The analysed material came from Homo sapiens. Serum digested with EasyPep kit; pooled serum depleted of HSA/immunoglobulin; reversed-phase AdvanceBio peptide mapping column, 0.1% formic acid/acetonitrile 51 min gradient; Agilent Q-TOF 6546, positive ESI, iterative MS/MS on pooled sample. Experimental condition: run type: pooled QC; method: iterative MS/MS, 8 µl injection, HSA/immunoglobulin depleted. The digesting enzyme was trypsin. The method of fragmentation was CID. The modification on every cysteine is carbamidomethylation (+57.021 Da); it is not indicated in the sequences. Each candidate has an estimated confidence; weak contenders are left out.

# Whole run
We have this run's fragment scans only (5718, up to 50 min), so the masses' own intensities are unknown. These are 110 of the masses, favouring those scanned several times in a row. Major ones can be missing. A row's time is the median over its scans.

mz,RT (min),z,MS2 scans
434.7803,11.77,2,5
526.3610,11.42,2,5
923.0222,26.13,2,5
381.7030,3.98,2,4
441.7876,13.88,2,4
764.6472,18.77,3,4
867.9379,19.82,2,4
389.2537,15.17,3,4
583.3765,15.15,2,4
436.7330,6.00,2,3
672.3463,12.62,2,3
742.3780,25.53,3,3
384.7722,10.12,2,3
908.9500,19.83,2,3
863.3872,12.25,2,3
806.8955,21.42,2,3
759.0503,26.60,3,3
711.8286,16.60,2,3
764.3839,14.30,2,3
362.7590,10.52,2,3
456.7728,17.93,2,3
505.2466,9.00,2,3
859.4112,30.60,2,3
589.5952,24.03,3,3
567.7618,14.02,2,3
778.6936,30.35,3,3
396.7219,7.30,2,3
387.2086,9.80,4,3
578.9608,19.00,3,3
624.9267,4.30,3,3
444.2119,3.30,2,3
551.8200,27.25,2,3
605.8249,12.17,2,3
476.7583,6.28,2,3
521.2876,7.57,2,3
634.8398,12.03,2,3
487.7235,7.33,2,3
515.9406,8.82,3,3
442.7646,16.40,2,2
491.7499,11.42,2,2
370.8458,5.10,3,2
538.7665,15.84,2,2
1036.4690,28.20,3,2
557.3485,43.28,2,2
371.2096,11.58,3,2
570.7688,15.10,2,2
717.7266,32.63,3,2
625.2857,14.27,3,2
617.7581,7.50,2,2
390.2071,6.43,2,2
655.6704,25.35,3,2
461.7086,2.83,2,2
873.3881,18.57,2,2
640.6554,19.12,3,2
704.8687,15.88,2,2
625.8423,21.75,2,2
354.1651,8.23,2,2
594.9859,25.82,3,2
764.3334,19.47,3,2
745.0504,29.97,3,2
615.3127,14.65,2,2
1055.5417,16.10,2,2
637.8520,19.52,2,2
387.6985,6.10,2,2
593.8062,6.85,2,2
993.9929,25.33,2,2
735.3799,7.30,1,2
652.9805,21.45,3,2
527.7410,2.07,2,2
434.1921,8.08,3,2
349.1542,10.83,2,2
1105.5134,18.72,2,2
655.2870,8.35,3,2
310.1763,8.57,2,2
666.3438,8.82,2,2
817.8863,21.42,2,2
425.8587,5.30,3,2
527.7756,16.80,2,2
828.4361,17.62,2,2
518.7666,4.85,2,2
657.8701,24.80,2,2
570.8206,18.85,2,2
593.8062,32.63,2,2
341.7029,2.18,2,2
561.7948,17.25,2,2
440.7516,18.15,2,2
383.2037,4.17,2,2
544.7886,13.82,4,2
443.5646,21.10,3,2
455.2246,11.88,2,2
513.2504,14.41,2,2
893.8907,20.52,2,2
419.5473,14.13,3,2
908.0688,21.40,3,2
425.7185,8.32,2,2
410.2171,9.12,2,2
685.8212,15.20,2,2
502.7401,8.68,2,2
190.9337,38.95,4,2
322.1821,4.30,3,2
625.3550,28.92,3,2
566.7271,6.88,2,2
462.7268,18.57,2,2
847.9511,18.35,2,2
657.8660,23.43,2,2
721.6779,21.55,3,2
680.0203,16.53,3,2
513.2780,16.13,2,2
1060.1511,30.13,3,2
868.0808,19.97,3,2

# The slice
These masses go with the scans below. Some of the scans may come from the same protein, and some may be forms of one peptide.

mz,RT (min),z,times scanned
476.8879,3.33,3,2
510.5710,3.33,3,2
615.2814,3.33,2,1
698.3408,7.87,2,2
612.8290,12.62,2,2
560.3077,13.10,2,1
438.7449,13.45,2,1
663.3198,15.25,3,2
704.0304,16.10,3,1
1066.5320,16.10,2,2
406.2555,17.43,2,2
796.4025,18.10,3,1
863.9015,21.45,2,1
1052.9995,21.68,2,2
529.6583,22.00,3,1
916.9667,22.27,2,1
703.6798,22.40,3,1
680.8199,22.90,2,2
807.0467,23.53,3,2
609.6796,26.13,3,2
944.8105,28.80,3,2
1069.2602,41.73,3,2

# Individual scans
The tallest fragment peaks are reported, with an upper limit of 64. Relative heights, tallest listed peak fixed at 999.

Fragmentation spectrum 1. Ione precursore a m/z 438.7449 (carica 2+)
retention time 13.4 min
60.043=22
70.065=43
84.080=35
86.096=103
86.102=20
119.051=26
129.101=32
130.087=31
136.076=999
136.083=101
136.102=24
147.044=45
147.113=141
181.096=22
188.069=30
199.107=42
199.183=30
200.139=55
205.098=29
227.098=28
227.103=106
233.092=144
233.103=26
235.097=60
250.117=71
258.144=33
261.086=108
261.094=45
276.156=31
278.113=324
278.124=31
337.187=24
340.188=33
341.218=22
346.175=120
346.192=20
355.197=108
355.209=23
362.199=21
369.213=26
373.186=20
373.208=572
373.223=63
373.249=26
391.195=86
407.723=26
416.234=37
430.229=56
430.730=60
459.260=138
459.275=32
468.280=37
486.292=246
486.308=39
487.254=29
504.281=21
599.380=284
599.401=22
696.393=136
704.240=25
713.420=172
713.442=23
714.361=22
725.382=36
Assignments: 136.076 is imm Y; 373.208 is y3; 278.113 is b2; 599.380 is y5; 486.292 is y4; 713.420 is y6; 147.113 is y1; 696.393 is y6-17; 261.086 is b2-17; 355.197 is y3-18; 227.103 is int(PE); 86.096 is imm L/I; 391.195 is b3; 250.117 is a2; 430.730 is precursor-17^2 M+1; 430.229 is precursor-17^2; 70.065 is imm P; 199.107 is int(PE-28); 468.280 is y4-18; 84.080 is imm K-17; 340.188 is int(LPE); 258.144 is y2-18; 129.101 is y1-18; 276.156 is y2; 130.087 is y1-17; 487.254 is b4-17; 341.218 is int(NLL); 504.281 is b4; 373.186 is b3-18
Top hit: YNLLPEK
Reliability: about even
Other contenders: YNILPEK (about even)
Mass alone cannot separate the I and L versions.
Source protein: Alpha-2-macroglobulin (A2M, P01023) (or a close relative)

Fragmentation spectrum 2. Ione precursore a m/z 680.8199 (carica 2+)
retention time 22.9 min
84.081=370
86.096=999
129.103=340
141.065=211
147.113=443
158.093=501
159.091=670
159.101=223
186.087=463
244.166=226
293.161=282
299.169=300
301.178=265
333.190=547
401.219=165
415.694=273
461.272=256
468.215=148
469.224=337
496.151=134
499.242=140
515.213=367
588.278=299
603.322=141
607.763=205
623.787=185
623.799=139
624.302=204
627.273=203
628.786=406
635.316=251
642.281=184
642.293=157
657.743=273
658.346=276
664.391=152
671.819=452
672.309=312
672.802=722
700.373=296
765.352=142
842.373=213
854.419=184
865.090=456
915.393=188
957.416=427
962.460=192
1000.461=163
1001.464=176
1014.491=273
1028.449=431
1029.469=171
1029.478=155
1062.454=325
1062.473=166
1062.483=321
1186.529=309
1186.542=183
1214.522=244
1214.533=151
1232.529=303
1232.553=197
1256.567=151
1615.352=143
Assignments: 86.096 is imm L/I; 159.091 is imm W; 333.190 is y2; 158.093 is a2; 186.087 is b2; 671.819 is precursor-18^2; 147.113 is y1; 1028.449 is b9; 957.416 is b8; 84.081 is imm K-17; 129.103 is y1-18; 672.309 is precursor-17^2; 1186.529 is a10; 299.169 is b3; 588.278 is y9^2; 624.302 is y10^2 M+1; 915.393 is y7; 642.281 is y5; 1062.473 is y8; 1214.533 is b10; 623.799 is y10^2
Top hit: NALFCLESAWK, carrying a sodium ion in place of a proton (+21.982 Da) at an undetermined site
Reliability: highly likely
Source protein: Alpha-2-macroglobulin (A2M, P01023)

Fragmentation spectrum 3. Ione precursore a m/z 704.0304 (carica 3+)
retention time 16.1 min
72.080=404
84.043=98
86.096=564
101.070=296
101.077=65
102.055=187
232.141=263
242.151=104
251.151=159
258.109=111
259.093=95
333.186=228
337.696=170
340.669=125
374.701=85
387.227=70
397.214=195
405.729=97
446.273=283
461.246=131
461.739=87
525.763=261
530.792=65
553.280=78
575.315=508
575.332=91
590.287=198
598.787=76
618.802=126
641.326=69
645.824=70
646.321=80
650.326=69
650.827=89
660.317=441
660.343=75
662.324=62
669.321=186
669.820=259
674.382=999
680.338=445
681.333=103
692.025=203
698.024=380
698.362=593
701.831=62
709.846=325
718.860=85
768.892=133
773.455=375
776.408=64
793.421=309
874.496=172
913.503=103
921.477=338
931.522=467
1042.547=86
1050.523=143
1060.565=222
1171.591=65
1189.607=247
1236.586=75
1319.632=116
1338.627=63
Assignments: 674.382 is y6; 698.362 is precursor-17^3; 86.096 is imm L/I; 575.315 is y5; 931.522 is y9; 680.338 is b6; 660.317 is b12-18^2; 72.080 is imm V; 698.024 is precursor-18^3; 773.455 is y7; 921.477 is b8; 709.846 is b13-18^2; 793.421 is b7; 101.070 is imm Q; 446.273 is y4; 232.141 is y2; 525.763 is b9^2; 669.820 is b12^2 M+1; 1189.607 is y11; 333.186 is y3; 1060.565 is y10; 590.287 is b10^2; 397.214 is b7^2; 102.055 is imm E; 669.321 is b12^2; 874.496 is y8; 337.696 is y6^2; 251.151 is b2; 1050.523 is b9; 461.246 is b8^2; 618.802 is b11^2; 340.669 is b6^2; 1319.632 is b12-18; 258.109 is int(QE); 242.151 is int(QI); 913.503 is y9-18; 84.043 is imm E-18; 259.093 is int(EE); 650.827 is y12-17^2; 1042.547 is y10-18; 718.860 is b13^2; 1236.586 is b11; 387.227 is y7^2; 650.326 is y12-18^2; 530.792 is y10^2; 1171.591 is y11-18; 662.324 is b6-18
Top hit: LHTEAQIQEEGTVVELTGR
Reliability: almost certain
Source protein: Alpha-2-macroglobulin (A2M, P01023)

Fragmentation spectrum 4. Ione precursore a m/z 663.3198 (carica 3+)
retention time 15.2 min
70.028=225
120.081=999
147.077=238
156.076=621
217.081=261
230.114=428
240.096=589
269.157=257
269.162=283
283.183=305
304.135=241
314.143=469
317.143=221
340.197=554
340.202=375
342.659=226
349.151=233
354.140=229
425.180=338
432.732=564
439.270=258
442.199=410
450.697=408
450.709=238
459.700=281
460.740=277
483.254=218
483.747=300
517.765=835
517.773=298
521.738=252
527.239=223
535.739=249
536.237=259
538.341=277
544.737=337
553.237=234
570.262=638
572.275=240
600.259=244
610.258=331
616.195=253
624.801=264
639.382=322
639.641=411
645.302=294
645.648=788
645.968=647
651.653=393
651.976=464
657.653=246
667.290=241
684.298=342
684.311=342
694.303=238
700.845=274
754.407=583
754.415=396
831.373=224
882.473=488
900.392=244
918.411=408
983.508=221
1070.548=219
Assignments: 120.081 is imm F; 570.262 is b5; 156.076 is y1; 240.096 is b2-17; 754.407 is y7; 432.732 is y8-18^2; 340.197 is y3; 882.473 is y8; 314.143 is int(QNA); 230.114 is int(TQ); 442.199 is b4; 918.411 is b9; 684.311 is b7; 425.180 is b4-17; 610.258 is b6-17; 639.382 is y6; 483.747 is y9-17^2; 269.162 is y2; 538.341 is y5; 700.845 is y14-18^2; 217.081 is int(DT); 439.270 is y4; 657.653 is precursor-17^3; 900.392 is b9-18; 667.290 is b7-17; 553.237 is b5-17; 349.151 is int(GGFS); 354.140 is b3-17; 831.373 is b8; 317.143 is int(STQ); 983.508 is y9; 1070.548 is y10; 483.254 is y9-18^2
Top hit: QQNAQGGFSSTQDTVVALH
Reliability: almost certain
Source protein: Alpha-2-macroglobulin (A2M, P01023) (or a close relative)

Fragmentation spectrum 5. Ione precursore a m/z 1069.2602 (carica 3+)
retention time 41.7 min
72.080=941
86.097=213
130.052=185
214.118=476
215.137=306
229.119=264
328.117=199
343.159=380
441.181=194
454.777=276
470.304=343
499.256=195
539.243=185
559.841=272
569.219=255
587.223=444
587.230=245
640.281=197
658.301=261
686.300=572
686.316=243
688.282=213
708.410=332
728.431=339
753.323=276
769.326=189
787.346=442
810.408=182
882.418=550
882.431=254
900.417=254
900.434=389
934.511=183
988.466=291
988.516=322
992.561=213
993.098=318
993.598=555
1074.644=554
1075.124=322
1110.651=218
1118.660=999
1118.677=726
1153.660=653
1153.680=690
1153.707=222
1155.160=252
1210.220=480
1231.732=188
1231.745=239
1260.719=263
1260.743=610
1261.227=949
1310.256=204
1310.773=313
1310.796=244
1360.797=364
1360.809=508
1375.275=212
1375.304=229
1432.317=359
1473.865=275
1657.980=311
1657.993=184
Assignments: 1118.660 is y10; 72.080 is imm V; 1153.680 is y21^2; 1260.743 is y23^2; 686.300 is b7; 993.598 is y18^2 M+1; 1074.644 is y19^2; 882.418 is b9-18; 1210.220 is y22^2; 214.118 is b3; 787.346 is b8; 900.434 is b9; 343.159 is b4; 1360.797 is y12; 1432.317 is y26^2; 470.304 is y4; 728.431 is y13-18^2; 708.410 is y6; 993.098 is y18^2; 215.137 is int(TL); 454.777 is y8^2; 1473.865 is y13; 559.841 is y10^2; 229.119 is int(VE); 658.301 is a7; 569.219 is b6-18; 587.230 is b6; 1231.745 is y11; 86.097 is imm L/I; 1310.256 is y24^2; 769.326 is b8-18; 1657.993 is y15
Top hit: GGVEDEVTLSAYITIALLEIPLTVTHPVVR
Reliability: almost certain
Source protein: Alpha-2-macroglobulin (A2M, P01023)

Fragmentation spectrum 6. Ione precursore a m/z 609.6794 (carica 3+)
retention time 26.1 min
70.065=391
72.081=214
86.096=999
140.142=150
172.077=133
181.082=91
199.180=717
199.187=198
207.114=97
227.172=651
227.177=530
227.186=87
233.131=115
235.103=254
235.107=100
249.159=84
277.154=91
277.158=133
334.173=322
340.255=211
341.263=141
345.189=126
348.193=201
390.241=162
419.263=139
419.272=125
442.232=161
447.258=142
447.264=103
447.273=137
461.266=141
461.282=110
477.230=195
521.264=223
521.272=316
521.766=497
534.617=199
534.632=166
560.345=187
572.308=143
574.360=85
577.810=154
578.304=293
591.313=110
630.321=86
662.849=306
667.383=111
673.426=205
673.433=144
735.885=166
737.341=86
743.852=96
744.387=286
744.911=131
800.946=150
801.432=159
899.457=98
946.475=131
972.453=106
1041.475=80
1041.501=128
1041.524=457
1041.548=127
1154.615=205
Assignments: 86.096 is imm L/I; 199.180 is a2; 227.177 is b2; 1041.524 is y11; 70.065 is imm P; 334.173 is int(YAV); 662.849 is y14^2; 744.387 is y15^2; 521.264 is y11^2; 72.081 is imm V; 340.255 is b3; 1154.615 is y12; 673.426 is b6; 348.193 is int(IYA); 477.230 is y5; 735.885 is y15-17^2; 390.241 is int(LIY); 577.810 is y12^2; 800.946 is y16^2; 572.308 is y6-18; 447.258 is int(IYAV); 345.189 is y7^2; 235.107 is int(YA); 207.114 is int(YA-28); 277.154 is int(IY); 574.360 is b5; 249.159 is int(IY-28)
Top hit: LLIYAVLPT(-h2o)GDVIGDSAK
Reliability: less likely
Other contenders: LLIYAVLPTGD(-h2o)VIGDSAK (less likely)
The site of the modification is ambiguous.
Source protein: Alpha-2-macroglobulin (A2M, P01023), if the peptide is right

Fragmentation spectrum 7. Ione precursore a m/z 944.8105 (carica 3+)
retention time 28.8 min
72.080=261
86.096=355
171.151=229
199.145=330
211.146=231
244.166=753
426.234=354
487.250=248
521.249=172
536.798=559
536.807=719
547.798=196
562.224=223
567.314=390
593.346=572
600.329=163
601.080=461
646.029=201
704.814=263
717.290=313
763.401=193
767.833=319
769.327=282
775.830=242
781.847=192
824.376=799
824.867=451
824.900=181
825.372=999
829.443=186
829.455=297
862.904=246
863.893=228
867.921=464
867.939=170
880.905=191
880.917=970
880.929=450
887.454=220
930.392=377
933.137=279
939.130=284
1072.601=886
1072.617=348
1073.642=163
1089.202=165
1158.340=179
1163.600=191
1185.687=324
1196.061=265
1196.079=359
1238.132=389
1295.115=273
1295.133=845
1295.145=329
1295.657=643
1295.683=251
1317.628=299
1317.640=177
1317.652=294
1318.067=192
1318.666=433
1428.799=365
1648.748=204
Assignments: 880.917 is b15^2; 1072.601 is y9; 1295.133 is b22^2; 824.376 is b14^2; 244.166 is y2; 536.807 is y9^2; 593.346 is y10^2; 567.314 is int(PLNEL); 86.096 is imm L/I; 199.145 is b2; 1185.687 is y10; 767.833 is b13^2; 1317.652 is y22^2; 939.130 is precursor-17^3; 72.080 is imm V; 487.250 is y4; 171.151 is a2; 763.401 is y6; 600.329 is y5
Top hit: VVSMDENFHPLNELIPLVYIQDPK + a sodium ion in place of a proton (+21.982 Da) (site open)
Reliability: about even
Source protein: Alpha-2-macroglobulin (A2M, P01023), if the peptide is right

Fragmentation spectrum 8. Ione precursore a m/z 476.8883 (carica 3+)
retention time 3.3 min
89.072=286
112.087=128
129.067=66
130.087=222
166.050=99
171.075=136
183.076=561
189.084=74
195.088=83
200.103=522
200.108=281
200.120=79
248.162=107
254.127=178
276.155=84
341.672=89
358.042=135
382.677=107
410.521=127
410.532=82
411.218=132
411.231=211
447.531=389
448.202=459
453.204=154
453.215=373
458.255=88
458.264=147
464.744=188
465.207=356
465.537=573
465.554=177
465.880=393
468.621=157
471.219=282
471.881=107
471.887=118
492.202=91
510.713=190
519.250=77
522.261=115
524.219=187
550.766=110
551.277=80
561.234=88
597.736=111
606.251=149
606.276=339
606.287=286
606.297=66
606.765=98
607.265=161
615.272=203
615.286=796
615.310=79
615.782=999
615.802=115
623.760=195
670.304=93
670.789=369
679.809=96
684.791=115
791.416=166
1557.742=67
Assignments: 615.782 is y11^2 M+1; 615.286 is y11^2; 183.076 is b2-17; 200.103 is b2; 453.215 is y12^3; 670.789 is y12-17^2; 606.276 is y11-18^2; 471.219 is precursor-17^3; 130.087 is y1-17; 464.744 is y8^2; 791.416 is y7; 411.218 is y3; 522.261 is y9^2; 550.766 is y10^2; 248.162 is y2; 606.765 is y11-17^2; 670.304 is y12-18^2
Top hit: AQEGDHGSHVYTK
Reliability: almost certain
Source protein: Alpha-2-macroglobulin (A2M, P01023)

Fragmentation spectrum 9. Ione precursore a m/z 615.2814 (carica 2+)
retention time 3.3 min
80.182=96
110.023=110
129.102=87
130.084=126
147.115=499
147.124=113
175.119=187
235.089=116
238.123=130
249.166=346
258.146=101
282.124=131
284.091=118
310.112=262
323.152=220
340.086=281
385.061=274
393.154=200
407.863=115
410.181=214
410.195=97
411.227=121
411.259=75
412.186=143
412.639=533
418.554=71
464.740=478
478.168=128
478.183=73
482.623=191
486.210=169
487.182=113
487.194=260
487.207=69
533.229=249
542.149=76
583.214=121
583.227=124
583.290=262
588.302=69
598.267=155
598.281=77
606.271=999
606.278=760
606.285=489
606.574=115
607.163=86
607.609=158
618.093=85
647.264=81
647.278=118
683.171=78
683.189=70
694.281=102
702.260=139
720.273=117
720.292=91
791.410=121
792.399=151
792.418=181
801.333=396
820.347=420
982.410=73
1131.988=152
Relative to scan 8, this peptide measures about 199.09 Da lighter. Recurring here: that scan's y3, y7 and y8^2.
Assignments: 606.278 is precursor-18^2; 147.115 is y1; 464.740 is y8^2; 801.333 is b8-18; 533.229 is b10-18^2; 410.181 is b8^2; 702.260 is b7-18; 282.124 is int(HGS); 478.168 is b5-18; 583.214 is b6; 411.227 is y3; 791.410 is y7; 284.091 is b3-18; 720.273 is b7; 129.102 is y1-18; 982.410 is b9
Top hit: EGDHGSHVYTK
Reliability: almost certain
Source protein: Alpha-2-macroglobulin (A2M, P01023)

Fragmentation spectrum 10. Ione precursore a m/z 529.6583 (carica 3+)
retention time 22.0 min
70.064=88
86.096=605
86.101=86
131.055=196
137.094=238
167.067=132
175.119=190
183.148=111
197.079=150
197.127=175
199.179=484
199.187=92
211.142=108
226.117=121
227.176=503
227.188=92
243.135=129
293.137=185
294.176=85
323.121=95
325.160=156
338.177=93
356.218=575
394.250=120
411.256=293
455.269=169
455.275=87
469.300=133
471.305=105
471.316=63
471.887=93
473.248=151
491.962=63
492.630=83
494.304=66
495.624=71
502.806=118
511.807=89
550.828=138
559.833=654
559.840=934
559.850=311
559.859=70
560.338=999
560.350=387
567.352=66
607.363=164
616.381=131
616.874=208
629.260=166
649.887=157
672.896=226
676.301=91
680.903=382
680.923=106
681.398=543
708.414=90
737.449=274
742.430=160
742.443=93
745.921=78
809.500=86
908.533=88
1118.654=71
Relative to scan 5, this peptide measures about 1618.81 Da lighter. Recurring here: that scan's y6, y10 and y10^2.
Assignments: 560.338 is y10^2 M+1; 559.840 is y10^2; 86.096 is imm L/I; 356.218 is b3; 227.176 is b2; 199.179 is a2; 680.903 is y12^2; 411.256 is y11^3; 737.449 is y13^2; 175.119 is y1; 607.363 is y5; 550.828 is y10-18^2; 469.300 is b4; 616.381 is y11^2; 502.806 is y9-17^2; 708.414 is y6; 70.064 is imm P; 908.533 is y8; 1118.654 is y10; 491.962 is y13^3
Top hit: LLEIPLTVTHPVVR
Reliability: almost certain
Source protein: Alpha-2-macroglobulin (A2M, P01023)

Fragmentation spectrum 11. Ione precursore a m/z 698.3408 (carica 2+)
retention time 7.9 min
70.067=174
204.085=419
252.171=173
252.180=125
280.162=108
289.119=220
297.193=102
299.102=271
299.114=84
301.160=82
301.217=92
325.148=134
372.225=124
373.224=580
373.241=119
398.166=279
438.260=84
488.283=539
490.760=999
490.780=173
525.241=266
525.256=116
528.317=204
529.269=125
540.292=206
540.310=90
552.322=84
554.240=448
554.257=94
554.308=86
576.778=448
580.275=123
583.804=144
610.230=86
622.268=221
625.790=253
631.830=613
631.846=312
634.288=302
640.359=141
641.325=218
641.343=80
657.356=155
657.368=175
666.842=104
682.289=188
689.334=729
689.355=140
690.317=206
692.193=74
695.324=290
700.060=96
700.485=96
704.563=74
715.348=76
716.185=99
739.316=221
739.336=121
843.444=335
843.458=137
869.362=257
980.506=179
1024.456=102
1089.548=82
Assignments: 490.760 is y7^2; 689.334 is precursor-18^2; 631.830 is y10-18^2; 843.444 is y6; 398.166 is b4-18; 299.102 is b3-18; 739.316 is b6; 289.119 is a3; 540.292 is y8^2; 528.317 is y4; 980.506 is y7; 657.368 is y5; 70.067 is imm P; 583.804 is y9^2; 372.225 is y3; 1024.456 is b8
Top hit: DNSVHWERPQK
Reliability: almost certain
Source protein: Alpha-2-macroglobulin (A2M, P01023)

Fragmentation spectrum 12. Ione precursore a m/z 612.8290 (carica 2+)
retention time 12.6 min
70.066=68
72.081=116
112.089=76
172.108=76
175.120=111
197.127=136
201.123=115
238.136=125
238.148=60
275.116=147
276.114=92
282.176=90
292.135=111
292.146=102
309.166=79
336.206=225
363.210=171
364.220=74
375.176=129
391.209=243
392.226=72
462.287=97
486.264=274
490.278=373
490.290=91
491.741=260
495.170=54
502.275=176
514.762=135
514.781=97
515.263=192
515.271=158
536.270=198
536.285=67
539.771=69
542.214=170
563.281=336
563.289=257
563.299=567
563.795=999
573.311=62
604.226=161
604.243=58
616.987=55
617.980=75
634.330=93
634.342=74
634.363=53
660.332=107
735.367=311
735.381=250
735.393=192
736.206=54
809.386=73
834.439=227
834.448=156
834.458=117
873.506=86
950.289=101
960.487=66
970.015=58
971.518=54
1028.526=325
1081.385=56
Assignments: 563.299 is y10^2; 490.278 is b5; 1028.526 is y9; 486.264 is y8^2; 735.381 is y6; 391.209 is b4; 834.448 is y7; 197.127 is b2; 514.762 is y9^2; 72.081 is imm V; 175.120 is y1; 634.330 is y5; 70.066 is imm P; 573.311 is b6-18; 971.518 is y8
Top hit: VPGHVTVSICR
Reliability: almost certain
Source protein: Alpha-2-macroglobulin (A2M, P01023)

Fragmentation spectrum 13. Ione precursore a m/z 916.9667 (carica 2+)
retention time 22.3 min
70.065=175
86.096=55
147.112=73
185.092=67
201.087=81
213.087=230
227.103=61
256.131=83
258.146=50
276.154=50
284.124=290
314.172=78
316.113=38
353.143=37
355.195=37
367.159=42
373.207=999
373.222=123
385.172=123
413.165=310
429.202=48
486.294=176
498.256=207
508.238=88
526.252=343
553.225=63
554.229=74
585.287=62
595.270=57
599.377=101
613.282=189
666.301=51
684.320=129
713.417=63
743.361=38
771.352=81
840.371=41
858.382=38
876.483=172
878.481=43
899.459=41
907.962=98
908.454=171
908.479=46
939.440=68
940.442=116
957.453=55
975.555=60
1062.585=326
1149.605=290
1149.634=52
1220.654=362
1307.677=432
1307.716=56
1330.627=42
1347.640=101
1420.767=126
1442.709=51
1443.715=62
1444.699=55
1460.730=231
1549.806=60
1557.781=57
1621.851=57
Assignments: 373.207 is y3; 1307.677 is y12; 1220.654 is y11; 526.252 is b5; 1062.585 is y9; 413.165 is b4; 1149.605 is y10; 284.124 is b3; 1460.730 is b14; 213.087 is b2; 498.256 is a5; 613.282 is b6; 486.294 is y4; 70.065 is imm P; 876.483 is y7; 908.454 is precursor-17^2; 684.320 is b7; 1420.767 is y13; 385.172 is a4; 1347.640 is b13; 599.377 is y5; 907.962 is precursor-18^2; 508.238 is b5-18; 256.131 is a3; 771.352 is b8; 201.087 is int(AE); 314.172 is int(AEL); 147.112 is y1; 939.440 is b10-18; 185.092 is a2; 713.417 is y6; 585.287 is a6; 1443.715 is b14-17; 227.103 is int(PE); 975.555 is y8; 1549.806 is y14; 1557.781 is b15; 595.270 is b6-18; 86.096 is imm L/I; 957.453 is b10; 666.301 is b7-18; 1442.709 is b14-18; 276.154 is y2; 258.146 is y2-18; 1330.627 is b13-17; 840.371 is b9-18; 743.361 is a8; 858.382 is b9; 316.113 is int(DAE); 355.195 is y3-18
Top hit: PDAELSASSVYNLLPEK
Reliability: almost certain
Source protein: Alpha-2-macroglobulin (A2M, P01023)

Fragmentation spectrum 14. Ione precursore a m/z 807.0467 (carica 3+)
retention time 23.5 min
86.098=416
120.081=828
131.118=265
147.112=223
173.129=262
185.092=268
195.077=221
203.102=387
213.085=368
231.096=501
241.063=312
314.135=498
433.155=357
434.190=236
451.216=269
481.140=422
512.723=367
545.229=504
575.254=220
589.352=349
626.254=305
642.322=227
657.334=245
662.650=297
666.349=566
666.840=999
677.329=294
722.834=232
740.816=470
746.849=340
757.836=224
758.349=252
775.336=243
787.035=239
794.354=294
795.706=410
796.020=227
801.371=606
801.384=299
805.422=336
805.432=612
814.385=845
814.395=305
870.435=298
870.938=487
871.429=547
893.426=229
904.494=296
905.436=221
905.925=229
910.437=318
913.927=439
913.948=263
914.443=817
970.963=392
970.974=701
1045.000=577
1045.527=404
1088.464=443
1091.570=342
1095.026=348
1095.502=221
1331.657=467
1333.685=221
Assignments: no assignments
Top hit: unknown

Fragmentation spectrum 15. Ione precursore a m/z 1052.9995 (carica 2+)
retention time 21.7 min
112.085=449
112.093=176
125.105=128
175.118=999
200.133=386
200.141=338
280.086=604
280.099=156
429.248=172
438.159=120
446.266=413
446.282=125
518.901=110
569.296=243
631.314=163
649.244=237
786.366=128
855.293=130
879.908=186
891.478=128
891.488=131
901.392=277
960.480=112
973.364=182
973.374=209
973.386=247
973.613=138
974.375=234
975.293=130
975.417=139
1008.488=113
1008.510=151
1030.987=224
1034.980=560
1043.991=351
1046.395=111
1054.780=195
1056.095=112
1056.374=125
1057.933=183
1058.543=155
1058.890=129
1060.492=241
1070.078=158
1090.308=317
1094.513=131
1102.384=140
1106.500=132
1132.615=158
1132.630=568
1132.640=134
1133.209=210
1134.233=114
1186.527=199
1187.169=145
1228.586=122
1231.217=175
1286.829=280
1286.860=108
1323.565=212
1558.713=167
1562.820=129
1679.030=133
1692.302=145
Assignments: no assignments
Top hit: unassigned

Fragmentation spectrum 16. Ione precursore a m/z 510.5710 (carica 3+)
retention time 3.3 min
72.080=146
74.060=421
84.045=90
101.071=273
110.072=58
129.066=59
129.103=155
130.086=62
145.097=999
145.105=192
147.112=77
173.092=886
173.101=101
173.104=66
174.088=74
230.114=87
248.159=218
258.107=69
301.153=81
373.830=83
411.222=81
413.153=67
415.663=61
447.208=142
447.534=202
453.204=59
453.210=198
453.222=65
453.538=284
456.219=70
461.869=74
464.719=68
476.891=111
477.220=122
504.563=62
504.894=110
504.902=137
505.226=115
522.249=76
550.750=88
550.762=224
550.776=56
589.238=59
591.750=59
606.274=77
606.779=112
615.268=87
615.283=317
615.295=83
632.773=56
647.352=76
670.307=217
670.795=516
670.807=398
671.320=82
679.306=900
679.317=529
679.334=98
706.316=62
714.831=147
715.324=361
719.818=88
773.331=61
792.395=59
Against scan 8, the neutral mass is about 101.05 Da heavier. Recurring here: scan 8's y2, y3, y9^2, y10^2, y11^2 and y12^3. Shifted by that mass: scan 8's b2 to 301.153 (b3 here).
Assignments: 145.097 is a2; 679.306 is y12^2; 173.092 is b2; 670.795 is y12-17^2; 74.060 is y1^2; 615.283 is y11^2; 101.071 is imm Q; 550.762 is y10^2; 248.159 is y2; 670.307 is y12-18^2; 453.210 is y12^3; 129.103 is y1-18; 714.831 is y13^2; 72.080 is imm V; 505.226 is precursor-17^3 M+1; 606.779 is y11-17^2; 476.891 is y13^3; 504.894 is precursor-17^3; 84.045 is imm E-18; 230.114 is int(QE-28); 301.153 is b3; 411.222 is y3; 147.112 is y1; 606.274 is y11-18^2; 522.249 is y9^2; 647.352 is y5; 456.219 is y8-17^2; 258.107 is int(QE); 706.316 is y13-17^2; 130.086 is y1-17; 504.563 is precursor-18^3; 110.072 is imm H; 632.773 is b12-18^2
Top hit: TAQEGDHGSHVYTK
Reliability: almost certain
Source protein: Alpha-2-macroglobulin (A2M, P01023)

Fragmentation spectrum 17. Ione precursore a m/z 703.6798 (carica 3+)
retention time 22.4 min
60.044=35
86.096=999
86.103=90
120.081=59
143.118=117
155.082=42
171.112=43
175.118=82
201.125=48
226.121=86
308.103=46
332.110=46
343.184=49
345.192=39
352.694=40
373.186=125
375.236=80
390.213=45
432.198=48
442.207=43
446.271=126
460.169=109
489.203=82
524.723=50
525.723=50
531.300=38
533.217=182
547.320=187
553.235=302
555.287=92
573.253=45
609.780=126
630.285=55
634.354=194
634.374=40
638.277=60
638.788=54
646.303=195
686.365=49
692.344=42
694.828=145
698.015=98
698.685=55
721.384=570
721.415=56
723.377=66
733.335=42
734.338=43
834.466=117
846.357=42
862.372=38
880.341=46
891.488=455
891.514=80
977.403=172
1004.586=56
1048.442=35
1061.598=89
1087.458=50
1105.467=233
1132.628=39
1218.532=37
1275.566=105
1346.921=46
Assignments: 86.096 is imm L/I; 721.384 is y7; 891.488 is y9; 1105.467 is b11; 646.303 is b6; 634.354 is y6; 547.320 is y5; 533.217 is b5; 977.403 is b9; 446.271 is y4; 373.186 is b4; 834.466 is y8; 143.118 is int(GL-28); 1275.566 is b13; 1061.598 is y11; 226.121 is b3; 175.118 is y1; 375.236 is y3; 120.081 is imm F; 1004.586 is y10; 1087.458 is b11-18; 201.125 is int(LS); 332.110 is int(SED); 171.112 is int(GL); 733.335 is b7; 155.082 is b2; 1132.628 is y12; 345.192 is a4; 862.372 is b8; 531.300 is y11^2; 1218.532 is b12; 60.044 is imm S; 1048.442 is b10
Top hit: (+26)-AGAFCLSEDAGLGISSTASLR
Reliability: more likely than not
Source protein: Alpha-2-macroglobulin (A2M, P01023) (or a close relative), if the peptide is right

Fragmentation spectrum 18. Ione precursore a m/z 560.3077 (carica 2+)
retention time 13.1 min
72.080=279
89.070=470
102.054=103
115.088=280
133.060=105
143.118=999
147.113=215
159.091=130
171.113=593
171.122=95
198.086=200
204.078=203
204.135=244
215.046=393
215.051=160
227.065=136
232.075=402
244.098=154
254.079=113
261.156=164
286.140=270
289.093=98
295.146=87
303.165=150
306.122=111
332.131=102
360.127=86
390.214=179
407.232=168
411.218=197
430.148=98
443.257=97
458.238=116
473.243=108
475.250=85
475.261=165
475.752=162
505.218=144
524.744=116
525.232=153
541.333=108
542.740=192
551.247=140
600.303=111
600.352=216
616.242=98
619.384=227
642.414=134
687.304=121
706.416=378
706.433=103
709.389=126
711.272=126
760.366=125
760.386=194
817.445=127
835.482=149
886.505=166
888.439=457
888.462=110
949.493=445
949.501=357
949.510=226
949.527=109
Assignments: 143.118 is a2; 171.113 is b2; 706.416 is y6; 949.501 is y8; 72.080 is imm V; 286.140 is b3; 619.384 is y5; 147.113 is y1; 407.232 is y3; 642.414 is y6-64; 817.445 is y7-17; 600.303 is b6; 443.257 is y8-64^2; 475.250 is y8^2
Top hit: AVDQSVLLM(ox)K
Reliability: almost certain
Source protein: Alpha-2-macroglobulin (A2M, P01023) (or a close relative)

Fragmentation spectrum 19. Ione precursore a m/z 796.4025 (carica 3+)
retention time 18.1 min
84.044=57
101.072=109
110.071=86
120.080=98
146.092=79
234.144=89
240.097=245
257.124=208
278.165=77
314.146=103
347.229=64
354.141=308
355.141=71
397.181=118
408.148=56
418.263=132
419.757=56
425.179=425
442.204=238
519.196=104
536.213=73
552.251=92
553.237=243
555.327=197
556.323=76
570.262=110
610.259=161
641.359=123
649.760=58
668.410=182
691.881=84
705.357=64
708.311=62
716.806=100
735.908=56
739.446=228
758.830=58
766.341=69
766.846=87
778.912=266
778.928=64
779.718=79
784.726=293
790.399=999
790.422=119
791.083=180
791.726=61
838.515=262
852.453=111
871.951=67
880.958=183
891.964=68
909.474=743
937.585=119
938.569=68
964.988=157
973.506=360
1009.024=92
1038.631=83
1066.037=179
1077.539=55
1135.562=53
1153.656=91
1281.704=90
Relative to scan 4, the neutral mass is about 399.25 Da heavier. Shared peaks include that scan's b4 and b5. Moved by the same mass: scan 4's y1 to 555.327 (y5 here), y2 to 668.410 (y6 here), y3 to 739.446 (y7 here), y4 to 838.515 (y8 here), y5 to 937.585 (y9 here).
Assignments: 790.399 is precursor-18^3; 909.474 is y18^2; 425.179 is b4-17; 973.506 is y19^2; 354.141 is b3-17; 778.912 is y15^2; 838.515 is y8; 240.097 is b2-17; 553.237 is b5-17; 442.204 is b4; 739.446 is y7; 257.124 is b2; 555.327 is y5; 880.958 is y17^2; 668.410 is y6; 1066.037 is y21^2; 610.259 is b6-17; 964.988 is y19-17^2; 418.263 is y4; 641.359 is y12^2; 937.585 is y9; 852.453 is y16^2; 570.262 is b5; 101.072 is a1; 314.146 is int(QNA); 120.080 is imm F; 1009.024 is y20^2; 552.251 is b5-18; 1153.656 is y11; 1281.704 is y12; 234.144 is y2; 110.071 is imm H; 691.881 is y13^2; 1038.631 is y10; 278.165 is y5^2; 871.951 is y17-18^2; 347.229 is y3; 84.044 is imm Q-17; 419.757 is y8^2; 1077.539 is b21^2
Top hit: QQNAQGGFSSTQDTVVALHALSK
Reliability: almost certain
Source protein: Alpha-2-macroglobulin (A2M, P01023)

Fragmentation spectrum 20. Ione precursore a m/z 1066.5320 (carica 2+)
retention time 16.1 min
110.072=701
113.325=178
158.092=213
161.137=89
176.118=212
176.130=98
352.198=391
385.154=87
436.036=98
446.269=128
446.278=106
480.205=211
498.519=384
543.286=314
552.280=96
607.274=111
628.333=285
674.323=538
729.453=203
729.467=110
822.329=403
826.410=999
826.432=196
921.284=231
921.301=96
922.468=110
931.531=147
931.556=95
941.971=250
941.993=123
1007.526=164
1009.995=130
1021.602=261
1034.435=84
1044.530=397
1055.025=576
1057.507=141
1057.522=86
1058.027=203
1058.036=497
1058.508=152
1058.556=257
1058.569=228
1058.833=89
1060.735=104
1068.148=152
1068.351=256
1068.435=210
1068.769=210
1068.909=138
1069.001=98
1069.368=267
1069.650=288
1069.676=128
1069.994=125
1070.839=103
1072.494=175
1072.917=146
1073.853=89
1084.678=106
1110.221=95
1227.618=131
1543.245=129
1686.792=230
Assignments: no assignments
Top hit: unidentified

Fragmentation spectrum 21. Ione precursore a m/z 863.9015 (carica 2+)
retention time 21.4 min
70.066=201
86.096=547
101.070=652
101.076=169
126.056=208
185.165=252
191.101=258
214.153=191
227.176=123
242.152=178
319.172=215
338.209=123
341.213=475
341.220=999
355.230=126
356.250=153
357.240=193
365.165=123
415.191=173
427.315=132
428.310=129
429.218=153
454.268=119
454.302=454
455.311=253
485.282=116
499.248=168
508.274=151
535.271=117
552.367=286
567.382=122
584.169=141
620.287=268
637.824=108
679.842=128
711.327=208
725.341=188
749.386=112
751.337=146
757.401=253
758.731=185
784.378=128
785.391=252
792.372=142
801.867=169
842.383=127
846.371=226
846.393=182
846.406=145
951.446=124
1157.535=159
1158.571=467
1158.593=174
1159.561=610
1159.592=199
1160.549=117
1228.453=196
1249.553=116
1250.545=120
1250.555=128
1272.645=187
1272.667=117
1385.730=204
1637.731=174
Assignments: 101.070 is a2; 86.096 is imm L/I; 620.287 is b6; 191.101 is y2; 1637.731 is b17; 1250.555 is b13 M+1; 365.165 is y4; 535.271 is y6; 1249.553 is b13
Top hit: AGAFCLSEDAGLGISSTA
Reliability: more likely than not
Source protein: Alpha-2-macroglobulin (A2M, P01023) (or a close relative), if the peptide is right

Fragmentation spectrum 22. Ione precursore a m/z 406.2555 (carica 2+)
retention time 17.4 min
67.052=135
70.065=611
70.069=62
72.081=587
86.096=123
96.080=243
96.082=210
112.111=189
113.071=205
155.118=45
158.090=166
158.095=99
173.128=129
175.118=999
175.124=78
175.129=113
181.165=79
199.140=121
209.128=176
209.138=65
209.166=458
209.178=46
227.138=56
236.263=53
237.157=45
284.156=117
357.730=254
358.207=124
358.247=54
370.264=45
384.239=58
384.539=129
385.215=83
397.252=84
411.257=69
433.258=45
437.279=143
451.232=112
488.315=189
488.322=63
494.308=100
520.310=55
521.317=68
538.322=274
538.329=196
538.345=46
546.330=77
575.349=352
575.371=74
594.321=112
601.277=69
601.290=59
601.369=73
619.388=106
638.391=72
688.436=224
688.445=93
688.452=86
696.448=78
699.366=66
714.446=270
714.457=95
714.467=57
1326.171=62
Assignments: 175.118 is y1; 70.065 is imm P; 72.081 is imm V; 538.322 is b5; 714.446 is y6; 357.730 is y6^2; 158.090 is y1-17; 86.096 is imm L/I; 619.388 is b6-18; 397.252 is precursor-18^2; 696.448 is y6-18; 601.369 is y5; 520.310 is b5-18
Top hit: PIVDLVR
Reliability: highly likely
Source protein: Complement component C6 (C6, P13671)

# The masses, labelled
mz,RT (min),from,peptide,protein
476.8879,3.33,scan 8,AQEGDHGSHVYTK,A2M
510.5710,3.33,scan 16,TAQEGDHGSHVYTK,A2M
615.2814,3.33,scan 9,EGDHGSHVYTK,A2M
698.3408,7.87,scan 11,DNSVHWERPQK,A2M
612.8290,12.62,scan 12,VPGHVTVSICR,A2M
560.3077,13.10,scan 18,AVDQSVLLM(ox)K,A2M (or a close relative)
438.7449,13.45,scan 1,YNLLPEK (I or L uncertain),A2M (or a close relative)
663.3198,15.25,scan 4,QQNAQGGFSSTQDTVVALH,A2M (or a close relative)
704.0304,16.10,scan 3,LHTEAQIQEEGTVVELTGR,A2M
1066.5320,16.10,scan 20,unknown,-
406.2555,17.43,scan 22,PIVDLVR,C6
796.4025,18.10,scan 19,QQNAQGGFSSTQDTVVALHALSK,A2M
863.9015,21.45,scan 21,AGAFCLSEDAGLGISSTA (uncertain),"A2M (or a close relative), if the peptide is right"
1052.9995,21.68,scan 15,unknown,-
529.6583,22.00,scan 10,LLEIPLTVTHPVVR,A2M
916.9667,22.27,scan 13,PDAELSASSVYNLLPEK,A2M
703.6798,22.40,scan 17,(+26)-AGAFCLSEDAGLGISSTASLR (uncertain),"A2M (or a close relative), if the peptide is right"
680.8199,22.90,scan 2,NALFCLESAWK with a sodium ion in place of a proton (+21.982 Da) (unlocalised),A2M
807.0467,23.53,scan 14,unknown,-
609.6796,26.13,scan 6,LLIYAVLPT(-h2o)GDVIGDSAK (only a guess),"A2M, if the peptide is right"
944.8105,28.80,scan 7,"VVSMDENFHPLNELIPLVYIQDPK, carrying a sodium ion in place of a proton (+21.982 Da) at an undetermined site (only a guess)","A2M, if the peptide is right"
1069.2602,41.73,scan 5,GGVEDEVTLSAYITIALLEIPLTVTHPVVR,A2M

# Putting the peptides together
- Scans 1, 2, 3, 4, 5, 8, 9, 10, 11, 12, 13, 16, 18 and 19: 14 peptides of Alpha-2-macroglobulin (A2M, P01023). These scans cover residues 260-270, 320-338, 599-625, 1093-1147, 1178-1188 and 1241-1263 of its 1474 residues. 3 of the peptides could also come from a close relative. Scans 6, 7, 17 and 21 may belong here too.